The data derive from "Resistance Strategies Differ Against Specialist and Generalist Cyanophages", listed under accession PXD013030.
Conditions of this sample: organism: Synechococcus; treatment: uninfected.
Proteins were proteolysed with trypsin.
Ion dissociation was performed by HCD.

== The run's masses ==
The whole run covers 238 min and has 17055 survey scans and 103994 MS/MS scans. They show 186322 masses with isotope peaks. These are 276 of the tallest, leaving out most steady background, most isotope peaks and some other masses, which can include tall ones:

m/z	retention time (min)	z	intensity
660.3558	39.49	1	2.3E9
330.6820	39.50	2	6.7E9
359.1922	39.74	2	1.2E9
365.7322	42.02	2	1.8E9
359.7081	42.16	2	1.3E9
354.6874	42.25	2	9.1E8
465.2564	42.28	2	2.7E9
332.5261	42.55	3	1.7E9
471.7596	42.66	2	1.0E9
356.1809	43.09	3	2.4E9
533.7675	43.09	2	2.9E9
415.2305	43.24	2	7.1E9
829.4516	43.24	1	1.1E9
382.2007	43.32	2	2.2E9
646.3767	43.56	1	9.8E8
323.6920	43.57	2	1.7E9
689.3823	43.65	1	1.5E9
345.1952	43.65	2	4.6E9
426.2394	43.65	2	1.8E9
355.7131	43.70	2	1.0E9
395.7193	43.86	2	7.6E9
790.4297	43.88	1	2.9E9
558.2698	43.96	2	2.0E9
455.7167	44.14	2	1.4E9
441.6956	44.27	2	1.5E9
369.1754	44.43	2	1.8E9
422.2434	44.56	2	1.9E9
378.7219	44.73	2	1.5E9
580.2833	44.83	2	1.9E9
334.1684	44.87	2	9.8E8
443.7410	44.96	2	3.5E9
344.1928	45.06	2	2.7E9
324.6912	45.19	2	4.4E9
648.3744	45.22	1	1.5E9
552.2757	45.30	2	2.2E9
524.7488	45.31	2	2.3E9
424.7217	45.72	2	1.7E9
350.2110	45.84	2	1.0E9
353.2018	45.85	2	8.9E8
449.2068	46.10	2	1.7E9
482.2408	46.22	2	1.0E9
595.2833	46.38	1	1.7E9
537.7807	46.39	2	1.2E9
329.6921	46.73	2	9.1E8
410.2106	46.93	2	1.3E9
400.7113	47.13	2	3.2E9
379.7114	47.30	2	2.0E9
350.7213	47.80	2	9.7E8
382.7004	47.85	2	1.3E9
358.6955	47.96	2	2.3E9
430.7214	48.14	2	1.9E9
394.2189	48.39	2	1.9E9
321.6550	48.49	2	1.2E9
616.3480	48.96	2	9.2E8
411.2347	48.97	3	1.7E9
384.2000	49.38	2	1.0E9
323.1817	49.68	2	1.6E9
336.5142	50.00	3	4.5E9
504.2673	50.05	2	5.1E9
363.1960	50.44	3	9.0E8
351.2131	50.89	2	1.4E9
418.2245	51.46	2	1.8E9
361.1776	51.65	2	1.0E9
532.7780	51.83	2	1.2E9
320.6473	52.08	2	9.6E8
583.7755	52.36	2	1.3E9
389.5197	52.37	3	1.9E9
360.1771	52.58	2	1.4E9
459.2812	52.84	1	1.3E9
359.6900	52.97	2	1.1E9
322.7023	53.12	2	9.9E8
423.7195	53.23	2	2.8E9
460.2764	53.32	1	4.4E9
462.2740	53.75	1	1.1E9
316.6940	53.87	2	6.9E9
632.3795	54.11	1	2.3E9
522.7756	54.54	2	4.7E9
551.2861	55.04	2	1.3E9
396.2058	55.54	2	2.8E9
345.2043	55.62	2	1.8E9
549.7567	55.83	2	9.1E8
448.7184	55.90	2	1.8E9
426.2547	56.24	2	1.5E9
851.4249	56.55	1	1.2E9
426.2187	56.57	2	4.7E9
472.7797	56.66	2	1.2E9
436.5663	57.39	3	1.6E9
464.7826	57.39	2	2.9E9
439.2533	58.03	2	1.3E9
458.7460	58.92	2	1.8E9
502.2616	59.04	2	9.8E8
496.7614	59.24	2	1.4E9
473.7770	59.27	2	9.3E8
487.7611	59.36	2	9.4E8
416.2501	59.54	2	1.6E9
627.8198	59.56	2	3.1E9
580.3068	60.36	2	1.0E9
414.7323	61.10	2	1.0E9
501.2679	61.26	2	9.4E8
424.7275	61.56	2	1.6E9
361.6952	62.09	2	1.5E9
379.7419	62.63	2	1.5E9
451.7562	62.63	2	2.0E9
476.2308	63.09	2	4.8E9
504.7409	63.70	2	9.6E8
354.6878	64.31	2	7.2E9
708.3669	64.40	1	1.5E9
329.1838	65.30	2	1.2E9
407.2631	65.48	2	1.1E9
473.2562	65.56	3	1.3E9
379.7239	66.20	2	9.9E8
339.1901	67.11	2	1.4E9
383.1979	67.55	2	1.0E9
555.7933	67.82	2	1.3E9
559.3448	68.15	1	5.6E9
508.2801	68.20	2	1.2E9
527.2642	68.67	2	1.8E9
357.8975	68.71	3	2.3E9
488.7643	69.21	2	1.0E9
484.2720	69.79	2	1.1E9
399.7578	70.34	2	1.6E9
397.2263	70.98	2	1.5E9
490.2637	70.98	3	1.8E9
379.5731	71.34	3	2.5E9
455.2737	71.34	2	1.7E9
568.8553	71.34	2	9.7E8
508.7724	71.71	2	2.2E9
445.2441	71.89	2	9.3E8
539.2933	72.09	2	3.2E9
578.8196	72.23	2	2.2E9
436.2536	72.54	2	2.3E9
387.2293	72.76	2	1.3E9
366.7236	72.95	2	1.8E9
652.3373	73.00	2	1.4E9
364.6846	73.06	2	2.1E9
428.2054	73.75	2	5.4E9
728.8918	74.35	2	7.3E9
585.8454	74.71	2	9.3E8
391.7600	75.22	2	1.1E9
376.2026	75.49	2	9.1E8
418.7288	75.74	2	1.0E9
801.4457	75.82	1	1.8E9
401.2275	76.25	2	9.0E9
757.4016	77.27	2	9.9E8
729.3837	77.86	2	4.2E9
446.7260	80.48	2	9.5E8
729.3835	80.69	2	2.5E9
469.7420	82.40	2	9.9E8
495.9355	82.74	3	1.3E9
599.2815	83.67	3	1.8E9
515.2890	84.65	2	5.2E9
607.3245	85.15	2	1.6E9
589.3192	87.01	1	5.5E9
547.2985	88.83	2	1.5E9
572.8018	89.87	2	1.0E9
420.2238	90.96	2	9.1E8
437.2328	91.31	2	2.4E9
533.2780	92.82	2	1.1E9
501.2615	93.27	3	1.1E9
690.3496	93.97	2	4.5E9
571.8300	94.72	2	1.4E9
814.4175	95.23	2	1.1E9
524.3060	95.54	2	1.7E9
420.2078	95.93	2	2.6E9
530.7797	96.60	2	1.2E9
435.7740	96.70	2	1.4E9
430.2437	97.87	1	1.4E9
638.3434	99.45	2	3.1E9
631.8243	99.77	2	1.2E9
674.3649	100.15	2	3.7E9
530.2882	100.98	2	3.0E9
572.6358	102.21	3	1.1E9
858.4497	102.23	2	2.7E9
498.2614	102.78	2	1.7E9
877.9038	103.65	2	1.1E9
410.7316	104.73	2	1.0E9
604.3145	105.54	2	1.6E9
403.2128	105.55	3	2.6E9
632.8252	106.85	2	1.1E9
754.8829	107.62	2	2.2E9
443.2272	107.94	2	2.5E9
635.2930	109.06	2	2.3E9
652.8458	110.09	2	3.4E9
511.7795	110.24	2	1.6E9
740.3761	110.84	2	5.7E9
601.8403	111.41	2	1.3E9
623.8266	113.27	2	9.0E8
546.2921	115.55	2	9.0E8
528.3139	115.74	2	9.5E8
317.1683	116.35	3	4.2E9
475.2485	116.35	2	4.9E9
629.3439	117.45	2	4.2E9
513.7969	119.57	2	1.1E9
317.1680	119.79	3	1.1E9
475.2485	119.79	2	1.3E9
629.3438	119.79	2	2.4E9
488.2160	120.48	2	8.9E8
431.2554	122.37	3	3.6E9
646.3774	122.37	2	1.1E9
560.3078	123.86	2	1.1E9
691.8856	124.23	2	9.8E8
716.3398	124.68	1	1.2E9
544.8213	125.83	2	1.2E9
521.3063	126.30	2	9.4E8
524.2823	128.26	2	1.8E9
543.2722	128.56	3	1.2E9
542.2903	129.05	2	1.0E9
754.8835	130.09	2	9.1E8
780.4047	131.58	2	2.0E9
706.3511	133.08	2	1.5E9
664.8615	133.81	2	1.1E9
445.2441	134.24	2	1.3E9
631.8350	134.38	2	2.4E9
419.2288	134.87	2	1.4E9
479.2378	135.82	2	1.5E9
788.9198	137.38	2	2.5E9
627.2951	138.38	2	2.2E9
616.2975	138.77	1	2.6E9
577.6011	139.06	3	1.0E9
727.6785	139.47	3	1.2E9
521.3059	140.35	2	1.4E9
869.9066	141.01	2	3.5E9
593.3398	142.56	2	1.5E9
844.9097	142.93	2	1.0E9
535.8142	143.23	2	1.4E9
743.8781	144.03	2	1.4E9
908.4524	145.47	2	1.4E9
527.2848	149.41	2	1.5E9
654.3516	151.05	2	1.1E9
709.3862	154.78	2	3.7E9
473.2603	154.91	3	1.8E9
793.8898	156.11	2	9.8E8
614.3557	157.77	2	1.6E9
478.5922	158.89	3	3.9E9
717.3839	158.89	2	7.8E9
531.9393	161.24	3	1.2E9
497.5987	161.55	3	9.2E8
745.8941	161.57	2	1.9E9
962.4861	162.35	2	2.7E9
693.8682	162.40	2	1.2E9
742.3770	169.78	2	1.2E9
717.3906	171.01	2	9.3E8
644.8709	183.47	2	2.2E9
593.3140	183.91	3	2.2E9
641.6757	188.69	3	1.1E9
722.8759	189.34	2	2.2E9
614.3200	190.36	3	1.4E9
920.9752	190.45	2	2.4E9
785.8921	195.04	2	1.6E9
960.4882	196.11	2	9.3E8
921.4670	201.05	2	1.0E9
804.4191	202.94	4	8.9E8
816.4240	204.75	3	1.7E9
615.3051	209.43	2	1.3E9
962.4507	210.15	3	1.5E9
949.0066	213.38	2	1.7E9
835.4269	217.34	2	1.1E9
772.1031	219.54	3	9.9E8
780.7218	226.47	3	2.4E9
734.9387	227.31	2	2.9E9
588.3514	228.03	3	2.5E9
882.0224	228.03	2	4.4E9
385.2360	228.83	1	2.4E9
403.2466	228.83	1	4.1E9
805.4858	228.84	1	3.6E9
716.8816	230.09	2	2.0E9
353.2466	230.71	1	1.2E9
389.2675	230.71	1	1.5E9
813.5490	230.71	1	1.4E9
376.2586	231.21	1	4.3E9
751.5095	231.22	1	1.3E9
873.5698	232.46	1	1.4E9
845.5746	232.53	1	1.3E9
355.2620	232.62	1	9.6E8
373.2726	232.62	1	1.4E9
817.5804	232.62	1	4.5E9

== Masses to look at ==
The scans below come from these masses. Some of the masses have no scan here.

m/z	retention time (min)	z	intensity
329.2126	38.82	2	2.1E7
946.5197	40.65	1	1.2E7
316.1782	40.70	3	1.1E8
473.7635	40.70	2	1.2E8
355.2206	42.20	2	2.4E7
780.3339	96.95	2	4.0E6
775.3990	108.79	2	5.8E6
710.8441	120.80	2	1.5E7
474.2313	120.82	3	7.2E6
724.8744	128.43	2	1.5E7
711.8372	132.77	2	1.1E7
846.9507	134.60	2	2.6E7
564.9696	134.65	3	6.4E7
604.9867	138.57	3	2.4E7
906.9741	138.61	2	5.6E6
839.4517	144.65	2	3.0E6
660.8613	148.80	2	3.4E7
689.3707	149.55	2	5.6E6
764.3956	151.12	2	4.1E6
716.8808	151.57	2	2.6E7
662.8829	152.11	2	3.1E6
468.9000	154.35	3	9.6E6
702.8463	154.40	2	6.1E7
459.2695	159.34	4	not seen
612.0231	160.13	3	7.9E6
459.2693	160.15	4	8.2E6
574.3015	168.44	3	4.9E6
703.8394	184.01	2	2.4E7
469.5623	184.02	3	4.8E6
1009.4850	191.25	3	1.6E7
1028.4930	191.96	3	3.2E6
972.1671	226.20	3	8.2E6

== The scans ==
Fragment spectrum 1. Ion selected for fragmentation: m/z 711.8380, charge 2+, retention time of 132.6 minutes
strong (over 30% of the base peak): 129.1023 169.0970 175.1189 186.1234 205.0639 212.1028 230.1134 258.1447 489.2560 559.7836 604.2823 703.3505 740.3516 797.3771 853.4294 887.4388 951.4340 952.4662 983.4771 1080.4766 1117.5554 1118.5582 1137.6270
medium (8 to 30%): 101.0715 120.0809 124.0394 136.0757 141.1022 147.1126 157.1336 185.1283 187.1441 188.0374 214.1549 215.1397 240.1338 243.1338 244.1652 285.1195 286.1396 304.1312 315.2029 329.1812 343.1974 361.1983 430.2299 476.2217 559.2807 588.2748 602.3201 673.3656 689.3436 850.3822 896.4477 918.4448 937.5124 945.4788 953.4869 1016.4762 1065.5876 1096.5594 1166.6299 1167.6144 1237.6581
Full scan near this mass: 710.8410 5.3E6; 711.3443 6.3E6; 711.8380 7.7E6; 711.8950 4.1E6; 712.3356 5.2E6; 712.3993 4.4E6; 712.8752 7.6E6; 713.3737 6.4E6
Peak labels: 175.1189 is y1 | 361.1983 is y2 | 489.2560 is y4 | 604.2823 is y5 | 703.3505 is y6 | 850.3822 is y7 | 951.4340 is y8 | 476.2217 is y8++ | 1080.4766 is y9 | 230.1134 is b3 | 343.1974 is b4 | 887.4388 is y8-CH4SO | 1016.4762 is y9-CH4SO | 588.2748 is y10-H2O++ | 212.1028 is b3-H2O | 315.2029 is a4
Assignment: ASALETM[+15.9949]VDGAWR
Reliability: confident, 99%

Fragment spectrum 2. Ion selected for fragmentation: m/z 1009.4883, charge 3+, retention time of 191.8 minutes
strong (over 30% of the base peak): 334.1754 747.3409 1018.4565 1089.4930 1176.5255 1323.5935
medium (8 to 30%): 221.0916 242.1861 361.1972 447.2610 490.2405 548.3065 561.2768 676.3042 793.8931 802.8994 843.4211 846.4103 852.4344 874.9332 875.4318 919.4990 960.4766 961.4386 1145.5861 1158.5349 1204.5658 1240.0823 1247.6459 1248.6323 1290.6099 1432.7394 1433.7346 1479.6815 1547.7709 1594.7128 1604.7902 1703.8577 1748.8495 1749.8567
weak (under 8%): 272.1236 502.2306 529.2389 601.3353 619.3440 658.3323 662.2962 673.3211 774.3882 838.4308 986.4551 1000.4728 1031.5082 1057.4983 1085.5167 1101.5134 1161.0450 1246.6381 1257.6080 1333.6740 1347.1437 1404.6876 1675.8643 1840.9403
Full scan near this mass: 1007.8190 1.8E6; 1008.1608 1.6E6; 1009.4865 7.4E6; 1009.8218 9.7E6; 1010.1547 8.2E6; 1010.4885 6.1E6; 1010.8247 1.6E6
Peak labels: 361.1972 is y2 | 490.2405 is y3 | 561.2768 is y4 | 676.3042 is y5 | 747.3409 is y6 | 846.4103 is y7 | 961.4386 is y8 | 1018.4565 is y9 | 1089.4930 is y10 | 1176.5255 is y11 | 1323.5935 is y12 | 662.2962 is y12++ | 1479.6815 is y14 | 1594.7128 is y15 | 1161.0450 is y22++ | 1204.5658 is y23++ | 1240.0823 is y24++ | 1290.6099 is y25++ | 1347.1437 is y26++ | 221.0916 is b2 | 334.1754 is b3 | 447.2610 is b4 | 548.3065 is b5 | 619.3440 is b6 | 919.4990 is b9 | 1145.5861 is b11 | 1246.6381 is b12 | 1333.6740 is b13 | 1432.7394 is b14 | 1547.7709 is b15 | 774.3882 is b15++ | 1604.7902 is b16 | 802.8994 is b16++ | 1703.8577 is b17 | 852.4344 is b17++ | 601.3353 is b6-H2O | 658.3323 is b13-H2O++ | 793.8931 is b16-H2O++ | 843.4211 is b17-H2O++ | 960.4766 is b19-H2O++ | 1675.8643 is a17 | 272.1236 is internal-VDG | 1247.6459 is b12 13C | 1433.7346 is b14 13C
Assignment: GYLLTASGRPETSVDGVFSAGDVADAEWR
Reliability: confident, 99%

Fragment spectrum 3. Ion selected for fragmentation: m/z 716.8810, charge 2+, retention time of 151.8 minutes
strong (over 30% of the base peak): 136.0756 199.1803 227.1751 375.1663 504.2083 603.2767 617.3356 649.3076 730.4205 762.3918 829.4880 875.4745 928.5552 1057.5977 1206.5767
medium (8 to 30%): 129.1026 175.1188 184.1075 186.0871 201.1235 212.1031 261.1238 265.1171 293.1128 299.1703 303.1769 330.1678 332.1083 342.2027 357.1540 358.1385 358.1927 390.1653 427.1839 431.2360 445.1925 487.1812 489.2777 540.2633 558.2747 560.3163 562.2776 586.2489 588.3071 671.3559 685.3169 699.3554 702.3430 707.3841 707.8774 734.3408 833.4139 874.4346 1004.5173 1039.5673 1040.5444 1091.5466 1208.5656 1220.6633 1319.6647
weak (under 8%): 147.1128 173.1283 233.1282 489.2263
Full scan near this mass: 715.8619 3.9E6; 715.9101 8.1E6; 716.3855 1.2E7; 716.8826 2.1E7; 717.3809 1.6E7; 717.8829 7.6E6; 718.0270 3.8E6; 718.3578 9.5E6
Peak labels: 175.1188 is y1 | 303.1769 is y2 | 431.2360 is y3 | 562.2776 is y4 | 649.3076 is y5 | 762.3918 is y6 | 875.4745 is y7 | 1004.5173 is y8 | 1091.5466 is y9 | 1206.5767 is y10 | 1319.6647 is y11 | 227.1751 is b2 | 342.2027 is b3 | 558.2747 is b5 | 671.3559 is b6 | 540.2633 is b5-H2O | 199.1803 is a2 | 707.8774 is prec-H2O++ | 330.1678 is internal-SEL | 332.1083 is internal-DSE | 445.1925 is internal-LDSE
Assignment: ILDSELLSMQQR
Reliability: fairly confident, 90%
Looks chimeric with: NPYEVVIGAGGLSR, 2+, precursor 716.38. Ions: 212.1031 is b2 | 375.1663 is b3 | 489.2777 is y5 | 504.2083 is b4 | 560.3163 is y6 | 603.2767 is b5 | 617.3356 is y7 | 702.3430 is b6 | 730.4205 is y8 | 829.4880 is y9 | 928.5552 is y10 | 1057.5977 is y11 | 1220.6633 is y12

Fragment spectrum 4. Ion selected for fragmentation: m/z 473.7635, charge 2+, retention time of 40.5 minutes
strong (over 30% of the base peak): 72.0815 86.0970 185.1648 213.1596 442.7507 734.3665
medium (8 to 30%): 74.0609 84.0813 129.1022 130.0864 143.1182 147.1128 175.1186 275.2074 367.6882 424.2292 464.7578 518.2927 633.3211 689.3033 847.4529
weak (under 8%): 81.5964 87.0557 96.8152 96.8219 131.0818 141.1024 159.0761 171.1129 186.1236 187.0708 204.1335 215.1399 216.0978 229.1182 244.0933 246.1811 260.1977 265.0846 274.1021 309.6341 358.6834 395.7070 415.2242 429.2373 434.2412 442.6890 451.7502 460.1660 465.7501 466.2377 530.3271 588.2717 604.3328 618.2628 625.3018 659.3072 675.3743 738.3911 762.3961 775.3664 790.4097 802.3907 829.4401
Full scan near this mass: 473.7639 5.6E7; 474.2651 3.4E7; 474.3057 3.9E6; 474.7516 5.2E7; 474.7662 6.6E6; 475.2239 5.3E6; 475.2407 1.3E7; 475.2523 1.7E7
Peak labels: 147.1128 is y1 | 275.2074 is y2 | 518.2927 is y4 | 633.3211 is y5 | 734.3665 is y6 | 367.6882 is y6++ | 847.4529 is y7 | 424.2292 is y7++ | 213.1596 is b2 | 429.2373 is b4 | 129.1022 is y1-H2O | 130.0864 is y1-NH3 | 358.6834 is y6-H2O++ | 829.4401 is y7-H2O | 415.2242 is y7-H2O++ | 185.1648 is a2 | 464.7578 is prec-H2O++ | 215.1399 is internal-LT | 216.0978 is internal-NE-CO | 244.0933 is internal-NE | 460.1660 is internal-TDNE | 72.0815 is imm V | 74.0609 is imm T | 84.0813 is imm K-NH3 | 86.0970 is imm L/I | 87.0557 is imm N
Assignment: VLTDNEKK
Reliability: confident, 99%

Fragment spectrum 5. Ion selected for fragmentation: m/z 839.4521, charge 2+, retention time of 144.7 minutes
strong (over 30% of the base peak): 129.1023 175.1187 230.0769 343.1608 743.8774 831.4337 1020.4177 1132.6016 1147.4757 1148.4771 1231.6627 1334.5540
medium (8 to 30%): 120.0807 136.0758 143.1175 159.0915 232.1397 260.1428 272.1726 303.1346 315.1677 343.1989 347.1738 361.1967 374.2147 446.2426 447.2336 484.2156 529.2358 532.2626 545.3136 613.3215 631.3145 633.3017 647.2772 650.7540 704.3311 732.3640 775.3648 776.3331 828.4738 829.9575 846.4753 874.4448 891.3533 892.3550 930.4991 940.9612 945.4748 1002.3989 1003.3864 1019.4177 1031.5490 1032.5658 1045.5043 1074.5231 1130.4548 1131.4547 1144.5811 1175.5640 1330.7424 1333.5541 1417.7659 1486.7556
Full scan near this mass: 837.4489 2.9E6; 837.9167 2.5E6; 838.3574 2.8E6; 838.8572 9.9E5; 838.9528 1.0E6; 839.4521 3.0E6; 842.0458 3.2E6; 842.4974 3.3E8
Peak labels: 175.1187 is y1 | 232.1397 is y2 | 374.2147 is y4 | 631.3145 is y7 | 732.3640 is y8 | 831.4337 is y9 | 930.4991 is y10 | 1031.5490 is y11 | 1132.6016 is y12 | 1231.6627 is y13 | 1330.7424 is y14 | 1417.7659 is y15 | 260.1428 is b2 | 347.1738 is b3 | 446.2426 is b4 | 545.3136 is b5 | 846.4753 is b8 | 343.1989 is internal-VTAA
Assignment: MKSVVTTVVTAADAAGR isolated at M+1
Reliability: confident, 99%

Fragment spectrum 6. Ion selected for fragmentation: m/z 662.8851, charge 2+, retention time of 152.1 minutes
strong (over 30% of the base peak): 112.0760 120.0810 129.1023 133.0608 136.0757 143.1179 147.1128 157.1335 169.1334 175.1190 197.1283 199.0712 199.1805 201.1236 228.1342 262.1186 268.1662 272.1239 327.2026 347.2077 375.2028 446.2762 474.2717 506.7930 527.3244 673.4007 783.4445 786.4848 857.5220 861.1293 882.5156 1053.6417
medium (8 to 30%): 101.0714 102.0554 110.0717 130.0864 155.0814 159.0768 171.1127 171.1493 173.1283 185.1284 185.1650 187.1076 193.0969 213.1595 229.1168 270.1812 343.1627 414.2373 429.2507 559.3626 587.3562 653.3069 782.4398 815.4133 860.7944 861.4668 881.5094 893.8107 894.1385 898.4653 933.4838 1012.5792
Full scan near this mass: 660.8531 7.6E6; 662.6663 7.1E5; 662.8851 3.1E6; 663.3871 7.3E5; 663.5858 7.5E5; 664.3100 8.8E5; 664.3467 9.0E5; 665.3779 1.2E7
Peak labels: 175.1190 is y1 | 673.4007 is y6 | 786.4848 is y7 | 857.5220 is y8 | 1053.6417 is y10 | 527.3244 is y10++ | 272.1239 is b2 | 268.1662 is internal-PVA | 101.0714 is imm Q
Assignment: DK[+27.9949]PVALSIVQAR
Reliability: doubtful, 30%
Close rivals: [+27.9949]-DKPVALSIVQAR (doubtful, 5%); none of these (leaning, 65%)

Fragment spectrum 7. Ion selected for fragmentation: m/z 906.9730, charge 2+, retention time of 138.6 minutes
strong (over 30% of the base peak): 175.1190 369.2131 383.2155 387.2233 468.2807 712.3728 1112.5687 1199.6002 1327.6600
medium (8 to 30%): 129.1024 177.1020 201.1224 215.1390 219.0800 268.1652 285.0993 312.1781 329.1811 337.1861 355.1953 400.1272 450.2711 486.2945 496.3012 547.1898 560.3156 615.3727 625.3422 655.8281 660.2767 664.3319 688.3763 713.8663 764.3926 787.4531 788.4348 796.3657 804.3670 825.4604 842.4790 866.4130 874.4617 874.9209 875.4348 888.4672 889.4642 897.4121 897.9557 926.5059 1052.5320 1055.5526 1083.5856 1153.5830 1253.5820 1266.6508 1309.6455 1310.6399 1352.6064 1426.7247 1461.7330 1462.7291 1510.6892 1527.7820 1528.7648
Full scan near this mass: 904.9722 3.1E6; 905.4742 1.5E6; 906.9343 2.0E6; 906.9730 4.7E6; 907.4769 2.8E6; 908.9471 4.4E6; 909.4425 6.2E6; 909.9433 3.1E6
Peak labels: 175.1190 is y1 | 312.1781 is y2 | 383.2155 is y3 | 496.3012 is y4 | 625.3422 is y5 | 712.3728 is y6 | 825.4604 is y7 | 926.5059 is y8 | 1055.5526 is y9 | 1112.5687 is y10 | 1199.6002 is y11 | 1327.6600 is y12 | 664.3319 is y12++ | 1426.7247 is y13 | 713.8663 is y13++ | 1527.7820 is y14 | 764.3926 is y14++ | 387.2233 is b4 | 486.2945 is b5 | 1309.6455 is y12-H2O | 1310.6399 is y12-NH3 | 655.8281 is y12-NH3++ | 268.1652 is b3-H2O | 369.2131 is b4-H2O | 468.2807 is b5-H2O | 201.1224 is internal-TV | 215.1390 is internal-TI | 329.1811 is internal-TVQ
Assignment: ATITVQSGETLSEIAHR
Reliability: confident, 99%

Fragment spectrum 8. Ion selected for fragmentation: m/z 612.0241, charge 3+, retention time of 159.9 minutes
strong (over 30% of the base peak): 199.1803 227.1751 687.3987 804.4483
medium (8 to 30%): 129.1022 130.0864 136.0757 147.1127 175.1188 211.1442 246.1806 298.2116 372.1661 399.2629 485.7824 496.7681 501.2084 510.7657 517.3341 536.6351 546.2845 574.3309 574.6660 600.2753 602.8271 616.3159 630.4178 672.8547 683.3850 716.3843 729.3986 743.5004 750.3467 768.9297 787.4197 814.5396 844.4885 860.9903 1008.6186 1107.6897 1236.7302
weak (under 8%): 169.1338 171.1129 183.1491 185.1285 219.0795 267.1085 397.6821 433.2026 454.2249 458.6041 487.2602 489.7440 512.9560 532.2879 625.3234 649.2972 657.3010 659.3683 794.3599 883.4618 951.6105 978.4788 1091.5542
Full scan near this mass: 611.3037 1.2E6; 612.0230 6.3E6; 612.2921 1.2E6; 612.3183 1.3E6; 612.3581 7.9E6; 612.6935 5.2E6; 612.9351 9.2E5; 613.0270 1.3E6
Peak labels: 147.1127 is y1 | 246.1806 is y2 | 517.3341 is y5 | 630.4178 is y6 | 743.5004 is y7 | 814.5396 is y8 | 1008.6186 is y10 | 1107.6897 is y11 | 1236.7302 is y12 | 687.3987 is y13++ | 768.9297 is y14++ | 512.9560 is y14+++ | 804.4483 is y15++ | 536.6351 is y15+++ | 860.9903 is y16++ | 574.3309 is y16+++ | 227.1751 is b2 | 298.2116 is b3 | 883.4618 is b8 | 510.7657 is b9++ | 1091.5542 is b10 | 546.2845 is b10++ | 602.8271 is b11++ | 659.3683 is b12++ | 129.1022 is y1-H2O | 130.0864 is y1-NH3 | 399.2629 is y8-NH3++ | 729.3986 is b14-H2O++ | 199.1803 is a2 | 171.1129 is internal-IG | 185.1285 is internal-IA | 267.1085 is internal-HE | 372.1661 is internal-AYH | 501.2084 is internal-AYHE | 136.0757 is imm Y | 574.6660 is y16+++ 13C
Assignment: LIAYHEVGHALIGTLVK
Reliability: confident, 99%

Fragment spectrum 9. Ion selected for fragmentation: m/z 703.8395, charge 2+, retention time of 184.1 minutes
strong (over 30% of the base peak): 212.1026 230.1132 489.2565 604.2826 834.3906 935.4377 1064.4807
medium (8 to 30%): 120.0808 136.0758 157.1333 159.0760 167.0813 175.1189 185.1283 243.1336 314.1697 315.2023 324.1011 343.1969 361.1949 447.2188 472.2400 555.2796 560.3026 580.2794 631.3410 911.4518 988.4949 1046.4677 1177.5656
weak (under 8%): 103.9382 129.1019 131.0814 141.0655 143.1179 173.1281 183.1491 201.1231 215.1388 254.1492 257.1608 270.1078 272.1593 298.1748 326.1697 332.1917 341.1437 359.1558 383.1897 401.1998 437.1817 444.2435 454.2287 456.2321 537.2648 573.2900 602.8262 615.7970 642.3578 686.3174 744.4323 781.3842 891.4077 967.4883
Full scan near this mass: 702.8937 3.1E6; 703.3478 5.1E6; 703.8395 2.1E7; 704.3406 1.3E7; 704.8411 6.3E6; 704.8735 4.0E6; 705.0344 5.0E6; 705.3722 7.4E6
Against scan 1, the neutral mass is about 16.00 Da lighter. Recurring here: that scan's b3, b4, y1, y2, y4 and y5. Shifted by that mass: that scan's y7 to 834.3906, y8 to 935.4377, y9 to 1064.4807.
Peak labels: 175.1189 is y1 | 361.1949 is y2 | 489.2565 is y4 | 604.2826 is y5 | 834.3906 is y7 | 935.4377 is y8 | 1064.4807 is y9 | 1177.5656 is y10 | 159.0760 is b2 | 230.1132 is b3 | 343.1969 is b4 | 472.2400 is b5 | 573.2900 is b6 | 580.2794 is y10-H2O++ | 615.7970 is y11-H2O++ | 141.0655 is b2-H2O | 212.1026 is b3-H2O | 454.2287 is b5-H2O | 555.2796 is b6-H2O | 686.3174 is b7-H2O | 131.0814 is a2 | 315.2023 is a4 | 444.2435 is a5 | 157.1333 is internal-AL-CO | 185.1283 is internal-AL | 215.1388 is internal-LE-CO | 243.1336 is internal-LE | 254.1492 is internal-SAL-H2O | 272.1593 is internal-SAL | 314.1697 is internal-ALE | 401.1998 is internal-SALE
Assignment: ASALETMVDGAWR
Reliability: confident, 99%

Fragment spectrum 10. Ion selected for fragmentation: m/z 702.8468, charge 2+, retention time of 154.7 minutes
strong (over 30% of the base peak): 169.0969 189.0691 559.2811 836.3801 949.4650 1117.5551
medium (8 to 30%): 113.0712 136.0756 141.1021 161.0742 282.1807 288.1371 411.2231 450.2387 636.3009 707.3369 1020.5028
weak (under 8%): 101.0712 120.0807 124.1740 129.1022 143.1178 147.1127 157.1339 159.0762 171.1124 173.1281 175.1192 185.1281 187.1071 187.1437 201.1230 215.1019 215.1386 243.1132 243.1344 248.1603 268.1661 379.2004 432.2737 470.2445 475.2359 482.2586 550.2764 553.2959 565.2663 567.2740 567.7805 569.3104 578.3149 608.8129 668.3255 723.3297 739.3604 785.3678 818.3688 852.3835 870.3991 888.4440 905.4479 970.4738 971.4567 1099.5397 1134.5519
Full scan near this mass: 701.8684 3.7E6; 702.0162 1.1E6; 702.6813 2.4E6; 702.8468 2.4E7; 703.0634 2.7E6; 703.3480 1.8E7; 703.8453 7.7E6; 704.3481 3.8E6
Peak labels: 147.1127 is y1 | 248.1603 is y2 | 379.2004 is y3 | 450.2387 is y4 | 565.2663 is y5 | 636.3009 is y6 | 707.3369 is y7 | 836.3801 is y8 | 949.4650 is y9 | 475.2359 is y9++ | 1020.5028 is y10 | 1117.5551 is y11 | 559.2811 is y11++ | 608.8129 is y12++ | 189.0691 is b2 | 288.1371 is b3 | 569.3104 is b6 | 129.1022 is y1-H2O | 818.3688 is y8-H2O | 1099.5397 is y11-H2O | 550.2764 is y11-H2O++ | 161.0742 is a2 | 141.1021 is internal-PA-CO | 157.1339 is internal-AI-CO | 169.0969 is internal-PA | 185.1281 is internal-AI | 215.1386 is internal-IE-CO | 243.1344 is internal-IE | 268.1661 is internal-VPA | 282.1807 is internal-PAI | 411.2231 is internal-PAIE | 482.2586 is internal-PAIEA | 553.2959 is internal-PAIEAA
Assignment: GMVPAIEAADAMTK
Reliability: confident, 99%

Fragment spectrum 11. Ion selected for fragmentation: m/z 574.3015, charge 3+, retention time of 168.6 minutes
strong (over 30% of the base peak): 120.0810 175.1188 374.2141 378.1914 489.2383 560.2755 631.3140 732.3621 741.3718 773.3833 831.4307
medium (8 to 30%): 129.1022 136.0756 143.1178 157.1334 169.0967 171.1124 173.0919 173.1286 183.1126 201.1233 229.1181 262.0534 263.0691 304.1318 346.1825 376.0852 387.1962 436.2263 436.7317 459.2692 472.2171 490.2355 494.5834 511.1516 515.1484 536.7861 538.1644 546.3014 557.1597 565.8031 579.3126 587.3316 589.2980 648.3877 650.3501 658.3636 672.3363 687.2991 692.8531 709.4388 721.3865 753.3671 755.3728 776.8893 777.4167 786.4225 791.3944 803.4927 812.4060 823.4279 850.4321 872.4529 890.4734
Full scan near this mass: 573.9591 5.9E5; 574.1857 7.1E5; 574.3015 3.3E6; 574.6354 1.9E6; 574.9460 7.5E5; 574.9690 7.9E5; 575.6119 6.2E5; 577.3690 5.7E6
Peak labels: 175.1188 is y1 | 374.2141 is y4 | 489.2383 is y5 | 560.2755 is y6 | 631.3140 is y7 | 732.3621 is y8 | 831.4307 is y9 | 490.2355 is b4 | 589.2980 is b5 | 791.3944 is b7 | 472.2171 is b4-H2O | 672.3363 is b6-H2O | 773.3833 is b7-H2O | 387.1962 is b7-H2O++ | 872.4529 is b8-H2O | 436.7317 is b8-H2O++ | 536.7861 is b10-H2O++ | 173.0919 is internal-TA | 173.1286 is internal-VT-CO | 183.1126 is internal-VT-H2O | 201.1233 is internal-VT
Assignment: M[+15.9949]KS[+27.9949]VVTTVVTAADAAGR
Reliability: tentative, 40%
Close rivals: M[+15.9949]K[+27.9949]SVVTTVVTAADAAGR (doubtful, 30%); [+27.9949]-M[+15.9949]KSVVTTVVTAADAAGR (doubtful, 15%)

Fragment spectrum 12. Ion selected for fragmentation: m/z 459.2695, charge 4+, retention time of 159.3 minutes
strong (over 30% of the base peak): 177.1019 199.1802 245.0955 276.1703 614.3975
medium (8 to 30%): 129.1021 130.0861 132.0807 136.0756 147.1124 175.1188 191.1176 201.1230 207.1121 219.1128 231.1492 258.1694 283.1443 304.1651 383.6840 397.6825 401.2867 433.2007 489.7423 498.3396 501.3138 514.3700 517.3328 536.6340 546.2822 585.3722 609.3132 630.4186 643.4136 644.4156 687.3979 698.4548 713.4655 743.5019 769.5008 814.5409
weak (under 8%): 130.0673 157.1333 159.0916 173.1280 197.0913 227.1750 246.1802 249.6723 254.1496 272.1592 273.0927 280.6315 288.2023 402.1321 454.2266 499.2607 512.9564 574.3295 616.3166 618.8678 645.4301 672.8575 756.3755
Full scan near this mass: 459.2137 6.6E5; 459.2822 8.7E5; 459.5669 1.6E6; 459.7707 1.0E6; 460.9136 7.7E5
The same neutral mass as scan 8, at another charge. The peaks in common include that scan's y5, y6, y7, y8, y13++, y14+++, y15+++ and y16+++.
Peak labels: 147.1124 is y1 | 246.1802 is y2 | 517.3328 is y5 | 630.4186 is y6 | 743.5019 is y7 | 814.5409 is y8 | 618.8678 is y12++ | 687.3979 is y13++ | 512.9564 is y14+++ | 536.6340 is y15+++ | 574.3295 is y16+++ | 227.1750 is b2 | 546.2822 is b10++ | 129.1021 is y1-H2O | 130.0861 is y1-NH3 | 199.1802 is a2 | 254.1496 is internal-IGT-H2O | 272.1592 is internal-IGT | 136.0756 is imm Y
Assignment: LIAYHEVGHALIGTLVK
Reliability: confident, 99%

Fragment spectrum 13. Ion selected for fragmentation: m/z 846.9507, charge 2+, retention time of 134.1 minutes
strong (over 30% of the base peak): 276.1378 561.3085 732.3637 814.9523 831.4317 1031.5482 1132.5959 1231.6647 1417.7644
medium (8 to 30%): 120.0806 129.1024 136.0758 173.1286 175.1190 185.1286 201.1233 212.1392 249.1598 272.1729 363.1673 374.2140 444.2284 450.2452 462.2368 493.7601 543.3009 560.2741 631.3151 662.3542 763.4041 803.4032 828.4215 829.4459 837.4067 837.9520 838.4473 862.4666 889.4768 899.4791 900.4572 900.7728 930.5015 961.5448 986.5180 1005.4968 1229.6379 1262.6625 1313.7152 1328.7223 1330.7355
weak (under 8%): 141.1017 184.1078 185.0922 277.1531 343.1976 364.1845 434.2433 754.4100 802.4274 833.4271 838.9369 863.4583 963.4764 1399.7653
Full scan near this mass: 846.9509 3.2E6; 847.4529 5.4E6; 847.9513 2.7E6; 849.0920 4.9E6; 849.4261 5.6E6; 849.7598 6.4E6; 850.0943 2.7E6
Peak labels: 175.1190 is y1 | 374.2140 is y4 | 560.2741 is y6 | 631.3151 is y7 | 732.3637 is y8 | 831.4317 is y9 | 930.5015 is y10 | 1031.5482 is y11 | 1132.5959 is y12 | 1231.6647 is y13 | 1330.7355 is y14 | 1417.7644 is y15 | 276.1378 is b2 | 363.1673 is b3 | 462.2368 is b4 | 561.3085 is b5 | 662.3542 is b6 | 763.4041 is b7 | 862.4666 is b8 | 961.5448 is b9 | 1313.7152 is y14-NH3 | 1399.7653 is y15-H2O | 212.1392 is b2-CH4SO | 444.2284 is b4-H2O | 543.3009 is b5-H2O | 434.2433 is a4 | 814.9523 is prec-CH4SO++ | 837.9520 is prec-H2O++ | 173.1286 is internal-VT-CO | 201.1233 is internal-VT | 343.1976 is internal-VTAA | 838.4473 is prec-H2O++ 13C
Assignment: M[+15.9949]KSVVTTVVTAADAAGR
Reliability: confident, 99%

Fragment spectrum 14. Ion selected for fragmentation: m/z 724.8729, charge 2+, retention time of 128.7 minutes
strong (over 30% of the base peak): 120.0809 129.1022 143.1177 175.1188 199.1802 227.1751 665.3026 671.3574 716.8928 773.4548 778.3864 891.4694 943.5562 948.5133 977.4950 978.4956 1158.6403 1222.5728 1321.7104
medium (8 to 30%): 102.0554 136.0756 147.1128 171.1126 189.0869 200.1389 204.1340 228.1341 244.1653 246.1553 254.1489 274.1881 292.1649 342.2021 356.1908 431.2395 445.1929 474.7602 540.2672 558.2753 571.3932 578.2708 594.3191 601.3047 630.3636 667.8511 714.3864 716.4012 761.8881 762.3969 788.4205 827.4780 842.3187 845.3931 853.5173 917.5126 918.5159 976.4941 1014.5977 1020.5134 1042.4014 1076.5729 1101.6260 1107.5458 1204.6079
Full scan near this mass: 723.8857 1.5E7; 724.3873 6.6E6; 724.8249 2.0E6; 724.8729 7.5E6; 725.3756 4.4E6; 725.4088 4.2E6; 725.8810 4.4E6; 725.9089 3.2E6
Against scan 3, the neutral mass is about 15.98 Da heavier. The peaks in common include scan 3's b2, b3, b5, b6, y1 and y3. Moved by the same mass: scan 3's y4 to 578.2708, y5 to 665.3026, y6 to 778.3864, y7 to 891.4694, y8 to 1020.5134.
Peak labels: 175.1188 is y1 | 431.2395 is y3 | 578.2708 is y4 | 665.3026 is y5 | 778.3864 is y6 | 891.4694 is y7 | 1020.5134 is y8 | 1107.5458 is y9 | 1222.5728 is y10 | 227.1751 is b2 | 342.2021 is b3 | 558.2753 is b5 | 671.3574 is b6 | 601.3047 is y5-CH4SO | 714.3864 is y6-CH4SO | 827.4780 is y7-CH4SO | 540.2672 is b5-H2O | 199.1802 is a2 | 445.1929 is internal-LDSE | 102.0554 is imm E
Assignment: ILDSELLSM[+15.9949]QQR
Reliability: confident, 99%

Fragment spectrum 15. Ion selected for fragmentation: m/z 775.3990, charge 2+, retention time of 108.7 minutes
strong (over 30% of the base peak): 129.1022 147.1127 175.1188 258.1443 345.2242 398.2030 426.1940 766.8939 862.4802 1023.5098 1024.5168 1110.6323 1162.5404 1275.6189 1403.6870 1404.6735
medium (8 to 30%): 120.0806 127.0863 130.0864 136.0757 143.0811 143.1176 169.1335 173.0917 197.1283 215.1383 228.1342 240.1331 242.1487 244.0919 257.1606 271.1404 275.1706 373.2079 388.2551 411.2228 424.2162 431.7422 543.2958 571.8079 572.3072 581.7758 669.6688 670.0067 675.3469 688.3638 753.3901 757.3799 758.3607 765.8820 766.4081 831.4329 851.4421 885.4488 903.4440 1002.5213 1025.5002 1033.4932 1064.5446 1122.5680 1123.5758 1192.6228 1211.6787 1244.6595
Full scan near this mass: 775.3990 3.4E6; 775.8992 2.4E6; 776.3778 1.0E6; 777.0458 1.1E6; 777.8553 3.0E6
Peak labels: 147.1127 is y1 | 275.1706 is y2 | 388.2551 is y3 | 373.2079 is y6++ | 688.3638 is y11++ | 1033.4932 is b9 | 1162.5404 is b10 | 581.7758 is b10++ | 1275.6189 is b11 | 1403.6870 is b12 | 129.1022 is y1-H2O | 130.0864 is y1-NH3 | 257.1606 is y2-H2O | 258.1443 is y2-NH3 | 766.8939 is prec-NH3++
Assignment: SSMETIRVEELQK
Reliability: confident, 99%

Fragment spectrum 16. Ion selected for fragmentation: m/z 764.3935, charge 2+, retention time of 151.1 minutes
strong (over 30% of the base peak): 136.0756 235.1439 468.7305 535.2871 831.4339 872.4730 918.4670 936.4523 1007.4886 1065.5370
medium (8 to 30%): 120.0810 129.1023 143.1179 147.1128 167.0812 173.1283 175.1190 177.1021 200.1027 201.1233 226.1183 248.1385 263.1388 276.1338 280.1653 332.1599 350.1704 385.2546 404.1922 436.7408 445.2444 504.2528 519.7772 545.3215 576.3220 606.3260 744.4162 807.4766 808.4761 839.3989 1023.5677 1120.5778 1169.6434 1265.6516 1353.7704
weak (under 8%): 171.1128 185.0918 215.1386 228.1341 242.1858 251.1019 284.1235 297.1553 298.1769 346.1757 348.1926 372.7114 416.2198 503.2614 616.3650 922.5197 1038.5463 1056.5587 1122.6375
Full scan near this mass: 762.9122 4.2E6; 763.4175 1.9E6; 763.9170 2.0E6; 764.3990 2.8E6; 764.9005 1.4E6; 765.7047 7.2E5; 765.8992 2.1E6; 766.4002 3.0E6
Peak labels: 147.1128 is y1 | 535.2871 is y4 | 606.3260 is y5 | 831.4339 is y7 | 416.2198 is y7++ | 918.4670 is y8 | 1065.5370 is y9 | 1265.6516 is y11 | 263.1388 is b2 | 350.1704 is b3 | 129.1023 is y1-H2O | 332.1599 is b3-H2O | 445.2444 is b4-H2O | 235.1439 is a2 | 297.1553 is internal-PQA | 348.1926 is internal-SLF | 120.0810 is imm F | 136.0756 is imm Y
Assignment: VYSLFSPQAPQYK
Reliability: confident, 99%

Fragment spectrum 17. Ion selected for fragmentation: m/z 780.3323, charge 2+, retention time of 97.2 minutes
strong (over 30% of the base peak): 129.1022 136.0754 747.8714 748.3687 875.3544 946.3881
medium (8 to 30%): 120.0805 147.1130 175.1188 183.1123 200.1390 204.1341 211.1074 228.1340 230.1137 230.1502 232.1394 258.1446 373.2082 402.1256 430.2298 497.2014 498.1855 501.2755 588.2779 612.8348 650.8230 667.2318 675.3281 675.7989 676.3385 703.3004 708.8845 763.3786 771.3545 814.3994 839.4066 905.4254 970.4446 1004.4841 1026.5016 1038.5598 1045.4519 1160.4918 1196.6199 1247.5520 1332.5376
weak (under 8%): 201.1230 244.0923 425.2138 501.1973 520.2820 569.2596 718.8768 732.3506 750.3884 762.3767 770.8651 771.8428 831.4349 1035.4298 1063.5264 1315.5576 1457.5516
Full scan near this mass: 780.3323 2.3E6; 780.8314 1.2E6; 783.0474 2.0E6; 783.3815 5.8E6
Peak labels: 175.1188 is y1 | 425.2138 is y3 | 588.2779 is y4 | 703.3004 is y5 | 875.3544 is y7 | 946.3881 is y8 | 1045.4519 is y9 | 1160.4918 is y10 | 1332.5376 is y12 | 228.1340 is b2 | 211.1074 is b2-NH3 | 497.2014 is b5-H2O | 498.1855 is b5-NH3 | 200.1390 is a2 | 244.0923 is internal-AGD | 402.1256 is internal-NGDD | 136.0754 is imm Y
Assignment: LNGDDVAGDDYSYR
Reliability: confident, 99%

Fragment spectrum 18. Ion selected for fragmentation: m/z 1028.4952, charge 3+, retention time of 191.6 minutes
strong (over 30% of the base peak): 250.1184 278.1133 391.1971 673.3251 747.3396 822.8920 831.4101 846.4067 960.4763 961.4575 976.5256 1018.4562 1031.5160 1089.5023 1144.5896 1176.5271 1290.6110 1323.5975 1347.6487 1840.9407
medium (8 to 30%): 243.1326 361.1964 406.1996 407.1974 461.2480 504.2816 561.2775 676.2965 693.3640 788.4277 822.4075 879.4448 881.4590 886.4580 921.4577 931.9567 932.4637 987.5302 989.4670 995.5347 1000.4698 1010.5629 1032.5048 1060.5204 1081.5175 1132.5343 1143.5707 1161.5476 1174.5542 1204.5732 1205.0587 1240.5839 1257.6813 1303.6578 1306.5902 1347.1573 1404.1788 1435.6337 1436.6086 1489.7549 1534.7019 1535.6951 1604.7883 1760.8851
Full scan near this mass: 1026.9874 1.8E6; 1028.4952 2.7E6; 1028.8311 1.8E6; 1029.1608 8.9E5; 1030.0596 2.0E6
Peak labels: 361.1964 is y2 | 561.2775 is y4 | 676.2965 is y5 | 747.3396 is y6 | 846.4067 is y7 | 1018.4562 is y9 | 1089.5023 is y10 | 1176.5271 is y11 | 1323.5975 is y12 | 1132.5343 is y21++ | 1290.6110 is y25++ | 1347.1573 is y26++ | 278.1133 is b2 | 391.1971 is b3 | 504.2816 is b4 | 976.5256 is b9 | 1303.6578 is b12 | 1489.7549 is b14 | 1604.7883 is b15 | 831.4101 is b16++ | 1760.8851 is b17 | 1204.5732 is b24++ | 1306.5902 is y12-NH3 | 822.4075 is b16-H2O++ | 822.8920 is b16-NH3++ | 989.4670 is b19-NH3++ | 250.1184 is a2 | 1347.6487 is y26++ 13C
Assignment: [+57.0215]-GYLLTASGRPETSVDGVFSAGDVADAEWR
Reliability: tentative, 40%
Close rivals: none of these (tentative, 60%)

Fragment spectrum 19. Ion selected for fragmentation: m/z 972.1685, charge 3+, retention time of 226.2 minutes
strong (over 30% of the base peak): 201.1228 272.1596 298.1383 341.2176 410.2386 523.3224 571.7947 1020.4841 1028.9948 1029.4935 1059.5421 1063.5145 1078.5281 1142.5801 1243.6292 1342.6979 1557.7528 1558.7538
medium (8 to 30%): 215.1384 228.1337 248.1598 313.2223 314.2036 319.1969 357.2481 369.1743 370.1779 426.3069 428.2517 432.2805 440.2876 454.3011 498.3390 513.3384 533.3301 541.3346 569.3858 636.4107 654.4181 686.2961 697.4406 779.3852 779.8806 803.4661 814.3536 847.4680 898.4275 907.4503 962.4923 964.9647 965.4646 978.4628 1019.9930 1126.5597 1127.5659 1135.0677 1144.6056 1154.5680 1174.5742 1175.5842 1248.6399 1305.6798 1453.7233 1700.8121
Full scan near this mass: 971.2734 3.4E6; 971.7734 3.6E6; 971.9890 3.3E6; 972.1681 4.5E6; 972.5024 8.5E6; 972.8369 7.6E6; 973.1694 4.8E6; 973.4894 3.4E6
Peak labels: -
Assignment: none found

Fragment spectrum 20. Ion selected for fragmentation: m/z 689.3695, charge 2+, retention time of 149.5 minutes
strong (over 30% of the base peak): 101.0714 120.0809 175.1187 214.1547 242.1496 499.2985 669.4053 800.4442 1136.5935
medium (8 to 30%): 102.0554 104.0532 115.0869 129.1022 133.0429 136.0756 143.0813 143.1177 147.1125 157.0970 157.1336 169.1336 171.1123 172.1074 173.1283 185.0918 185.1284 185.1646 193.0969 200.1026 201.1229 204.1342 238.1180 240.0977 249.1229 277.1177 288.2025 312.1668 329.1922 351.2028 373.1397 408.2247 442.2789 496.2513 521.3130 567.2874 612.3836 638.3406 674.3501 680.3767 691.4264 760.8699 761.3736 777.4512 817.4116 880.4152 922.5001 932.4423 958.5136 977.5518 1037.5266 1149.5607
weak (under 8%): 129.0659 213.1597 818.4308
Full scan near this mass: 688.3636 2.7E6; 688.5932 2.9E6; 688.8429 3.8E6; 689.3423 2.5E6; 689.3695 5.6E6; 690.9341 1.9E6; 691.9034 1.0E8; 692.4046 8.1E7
Peak labels: 175.1187 is y1 | 288.2025 is y2 | 922.5001 is y7 | 1037.5266 is y8 | 1136.5935 is y9 | 129.0659 is b1 | 242.1496 is b2 | 101.0714 is a1 | 214.1547 is a2 | 102.0554 is imm E | 136.0756 is imm Y
Assignment: [+57.0215]-AIVDTYQLEIR
Reliability: leaning, 75%
Close rivals: none of these (doubtful, 25%)

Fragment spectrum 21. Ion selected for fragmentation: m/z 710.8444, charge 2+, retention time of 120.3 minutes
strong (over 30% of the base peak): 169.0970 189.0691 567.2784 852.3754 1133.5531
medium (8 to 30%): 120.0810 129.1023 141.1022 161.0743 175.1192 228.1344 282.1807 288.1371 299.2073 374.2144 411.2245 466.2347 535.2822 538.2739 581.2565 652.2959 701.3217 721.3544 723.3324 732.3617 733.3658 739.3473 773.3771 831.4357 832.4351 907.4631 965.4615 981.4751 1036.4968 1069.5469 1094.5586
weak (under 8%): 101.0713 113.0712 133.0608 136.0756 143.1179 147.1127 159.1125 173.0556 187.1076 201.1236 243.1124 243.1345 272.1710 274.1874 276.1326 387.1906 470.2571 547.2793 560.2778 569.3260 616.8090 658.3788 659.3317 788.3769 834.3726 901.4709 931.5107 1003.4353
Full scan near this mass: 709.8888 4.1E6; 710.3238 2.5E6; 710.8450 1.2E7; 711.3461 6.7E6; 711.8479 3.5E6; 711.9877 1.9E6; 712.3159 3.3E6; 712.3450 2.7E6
Compared with scan 10, the neutral mass is about 16.00 Da heavier. Shared peaks include that scan's b2, b3 and y1. Shifted by that mass: scan 10's y4 to 466.2347, y5 to 581.2565, y6 to 652.2959, y7 to 723.3324, y8 to 852.3754.
Peak labels: 147.1127 is y1 | 466.2347 is y4 | 581.2565 is y5 | 652.2959 is y6 | 723.3324 is y7 | 852.3754 is y8 | 965.4615 is y9 | 1036.4968 is y10 | 1133.5531 is y11 | 567.2784 is y11++ | 616.8090 is y12++ | 189.0691 is b2 | 288.1371 is b3 | 129.1023 is y1-H2O | 659.3317 is y7-CH4SO | 788.3769 is y8-CH4SO | 834.3726 is y8-H2O | 1069.5469 is y11-CH4SO | 535.2822 is y11-CH4SO++ | 161.0743 is a2 | 141.1022 is internal-PA-CO | 169.0970 is internal-PA | 243.1345 is internal-IE | 282.1807 is internal-PAI | 411.2245 is internal-PAIE
Assignment: GMVPAIEAADAM[+15.9949]TK
Reliability: confident, 99%

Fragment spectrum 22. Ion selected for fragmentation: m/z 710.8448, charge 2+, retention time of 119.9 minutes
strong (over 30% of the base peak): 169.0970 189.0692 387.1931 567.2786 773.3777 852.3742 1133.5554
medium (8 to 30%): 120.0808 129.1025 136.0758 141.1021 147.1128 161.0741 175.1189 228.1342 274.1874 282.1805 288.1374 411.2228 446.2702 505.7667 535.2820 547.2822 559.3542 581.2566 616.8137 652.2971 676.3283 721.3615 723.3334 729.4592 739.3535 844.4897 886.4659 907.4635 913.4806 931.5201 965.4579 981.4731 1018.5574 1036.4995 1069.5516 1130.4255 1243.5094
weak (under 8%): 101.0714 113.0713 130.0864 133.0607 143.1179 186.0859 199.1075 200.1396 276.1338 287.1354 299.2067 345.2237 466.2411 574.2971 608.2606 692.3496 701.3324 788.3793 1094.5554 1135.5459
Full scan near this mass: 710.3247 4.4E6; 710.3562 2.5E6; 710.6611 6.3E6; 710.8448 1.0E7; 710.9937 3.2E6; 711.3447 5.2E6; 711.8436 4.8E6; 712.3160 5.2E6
The same precursor as scan 21 and at about the same time. Shared peaks include scan 21's y6, y7, y8, y9, y10, y11, y11++ and y12++.
Peak labels: 147.1128 is y1 | 581.2566 is y5 | 652.2971 is y6 | 723.3334 is y7 | 852.3742 is y8 | 965.4579 is y9 | 1036.4995 is y10 | 1133.5554 is y11 | 567.2786 is y11++ | 616.8137 is y12++ | 189.0692 is b2 | 288.1374 is b3 | 129.1025 is y1-H2O | 130.0864 is y1-NH3 | 788.3793 is y8-CH4SO | 1069.5516 is y11-CH4SO | 535.2820 is y11-CH4SO++ | 161.0741 is a2 | 282.1805 is internal-PAI | 411.2228 is internal-PAIE
Assignment: GMVPAIEAADAM[+15.9949]TK
Reliability: confident, 99%

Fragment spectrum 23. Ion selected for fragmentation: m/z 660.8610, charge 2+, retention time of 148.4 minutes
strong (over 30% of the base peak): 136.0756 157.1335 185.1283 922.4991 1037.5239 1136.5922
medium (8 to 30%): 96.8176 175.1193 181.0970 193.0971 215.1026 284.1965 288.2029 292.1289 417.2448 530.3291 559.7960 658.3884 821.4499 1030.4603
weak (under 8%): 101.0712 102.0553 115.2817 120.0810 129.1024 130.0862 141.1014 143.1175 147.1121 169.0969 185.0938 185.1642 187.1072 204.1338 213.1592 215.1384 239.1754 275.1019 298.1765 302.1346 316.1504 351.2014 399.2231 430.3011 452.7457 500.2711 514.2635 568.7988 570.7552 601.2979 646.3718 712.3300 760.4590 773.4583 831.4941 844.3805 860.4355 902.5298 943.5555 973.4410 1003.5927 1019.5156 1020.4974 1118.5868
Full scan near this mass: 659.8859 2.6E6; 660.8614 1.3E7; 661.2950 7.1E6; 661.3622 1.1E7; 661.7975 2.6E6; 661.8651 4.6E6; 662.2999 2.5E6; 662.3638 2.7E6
Peak labels: 175.1193 is y1 | 288.2029 is y2 | 417.2448 is y3 | 530.3291 is y4 | 658.3884 is y5 | 821.4499 is y6 | 922.4991 is y7 | 1037.5239 is y8 | 1136.5922 is y9 | 568.7988 is y9++ | 185.1283 is b2 | 284.1965 is b3 | 399.2231 is b4 | 500.2711 is b5 | 452.7457 is y7-H2O++ | 1019.5156 is y8-H2O | 1020.4974 is y8-NH3 | 1118.5868 is y9-H2O | 559.7960 is y9-H2O++ | 157.1335 is a2 | 185.1642 is internal-IV-CO | 187.1072 is internal-VD-CO | 213.1592 is internal-IV | 215.1026 is internal-VD | 292.1289 is internal-YQ | 316.1504 is internal-VDT | 101.0712 is imm Q | 102.0553 is imm E | 136.0756 is imm Y
Assignment: AIVDTYQLEIR
Reliability: confident, 99%

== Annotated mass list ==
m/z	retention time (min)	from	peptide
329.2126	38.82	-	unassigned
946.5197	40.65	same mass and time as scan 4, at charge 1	VLTDNEKK
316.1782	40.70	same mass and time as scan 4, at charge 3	VLTDNEKK
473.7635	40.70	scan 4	VLTDNEKK
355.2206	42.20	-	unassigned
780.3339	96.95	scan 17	LNGDDVAGDDYSYR
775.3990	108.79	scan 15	SSMETIRVEELQK
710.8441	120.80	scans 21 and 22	GMVPAIEAADAM[+15.9949]TK
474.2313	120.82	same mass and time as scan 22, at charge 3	GMVPAIEAADAM[+15.9949]TK
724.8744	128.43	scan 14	ILDSELLSM[+15.9949]QQR
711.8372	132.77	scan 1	ASALETM[+15.9949]VDGAWR
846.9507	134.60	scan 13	M[+15.9949]KSVVTTVVTAADAAGR
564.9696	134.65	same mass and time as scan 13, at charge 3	M[+15.9949]KSVVTTVVTAADAAGR
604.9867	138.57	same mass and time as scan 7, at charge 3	ATITVQSGETLSEIAHR
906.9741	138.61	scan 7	ATITVQSGETLSEIAHR
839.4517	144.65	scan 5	MKSVVTTVVTAADAAGR isolated at M+1
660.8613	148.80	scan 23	AIVDTYQLEIR
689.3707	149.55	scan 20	[+57.0215]-AIVDTYQLEIR (uncertain)
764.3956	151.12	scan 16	VYSLFSPQAPQYK
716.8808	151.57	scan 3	ILDSELLSMQQR
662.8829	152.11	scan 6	DK[+27.9949]PVALSIVQAR (only a guess)
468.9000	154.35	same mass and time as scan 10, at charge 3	GMVPAIEAADAMTK
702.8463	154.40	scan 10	GMVPAIEAADAMTK
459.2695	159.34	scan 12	LIAYHEVGHALIGTLVK
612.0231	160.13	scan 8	LIAYHEVGHALIGTLVK
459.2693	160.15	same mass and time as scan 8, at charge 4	LIAYHEVGHALIGTLVK
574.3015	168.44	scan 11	M[+15.9949]KS[+27.9949]VVTTVVTAADAAGR (site uncertain)
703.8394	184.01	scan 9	ASALETMVDGAWR
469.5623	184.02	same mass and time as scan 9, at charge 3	ASALETMVDGAWR
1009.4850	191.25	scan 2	GYLLTASGRPETSVDGVFSAGDVADAEWR
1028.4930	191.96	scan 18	[+57.0215]-GYLLTASGRPETSVDGVFSAGDVADAEWR (only a guess)
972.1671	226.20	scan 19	unassigned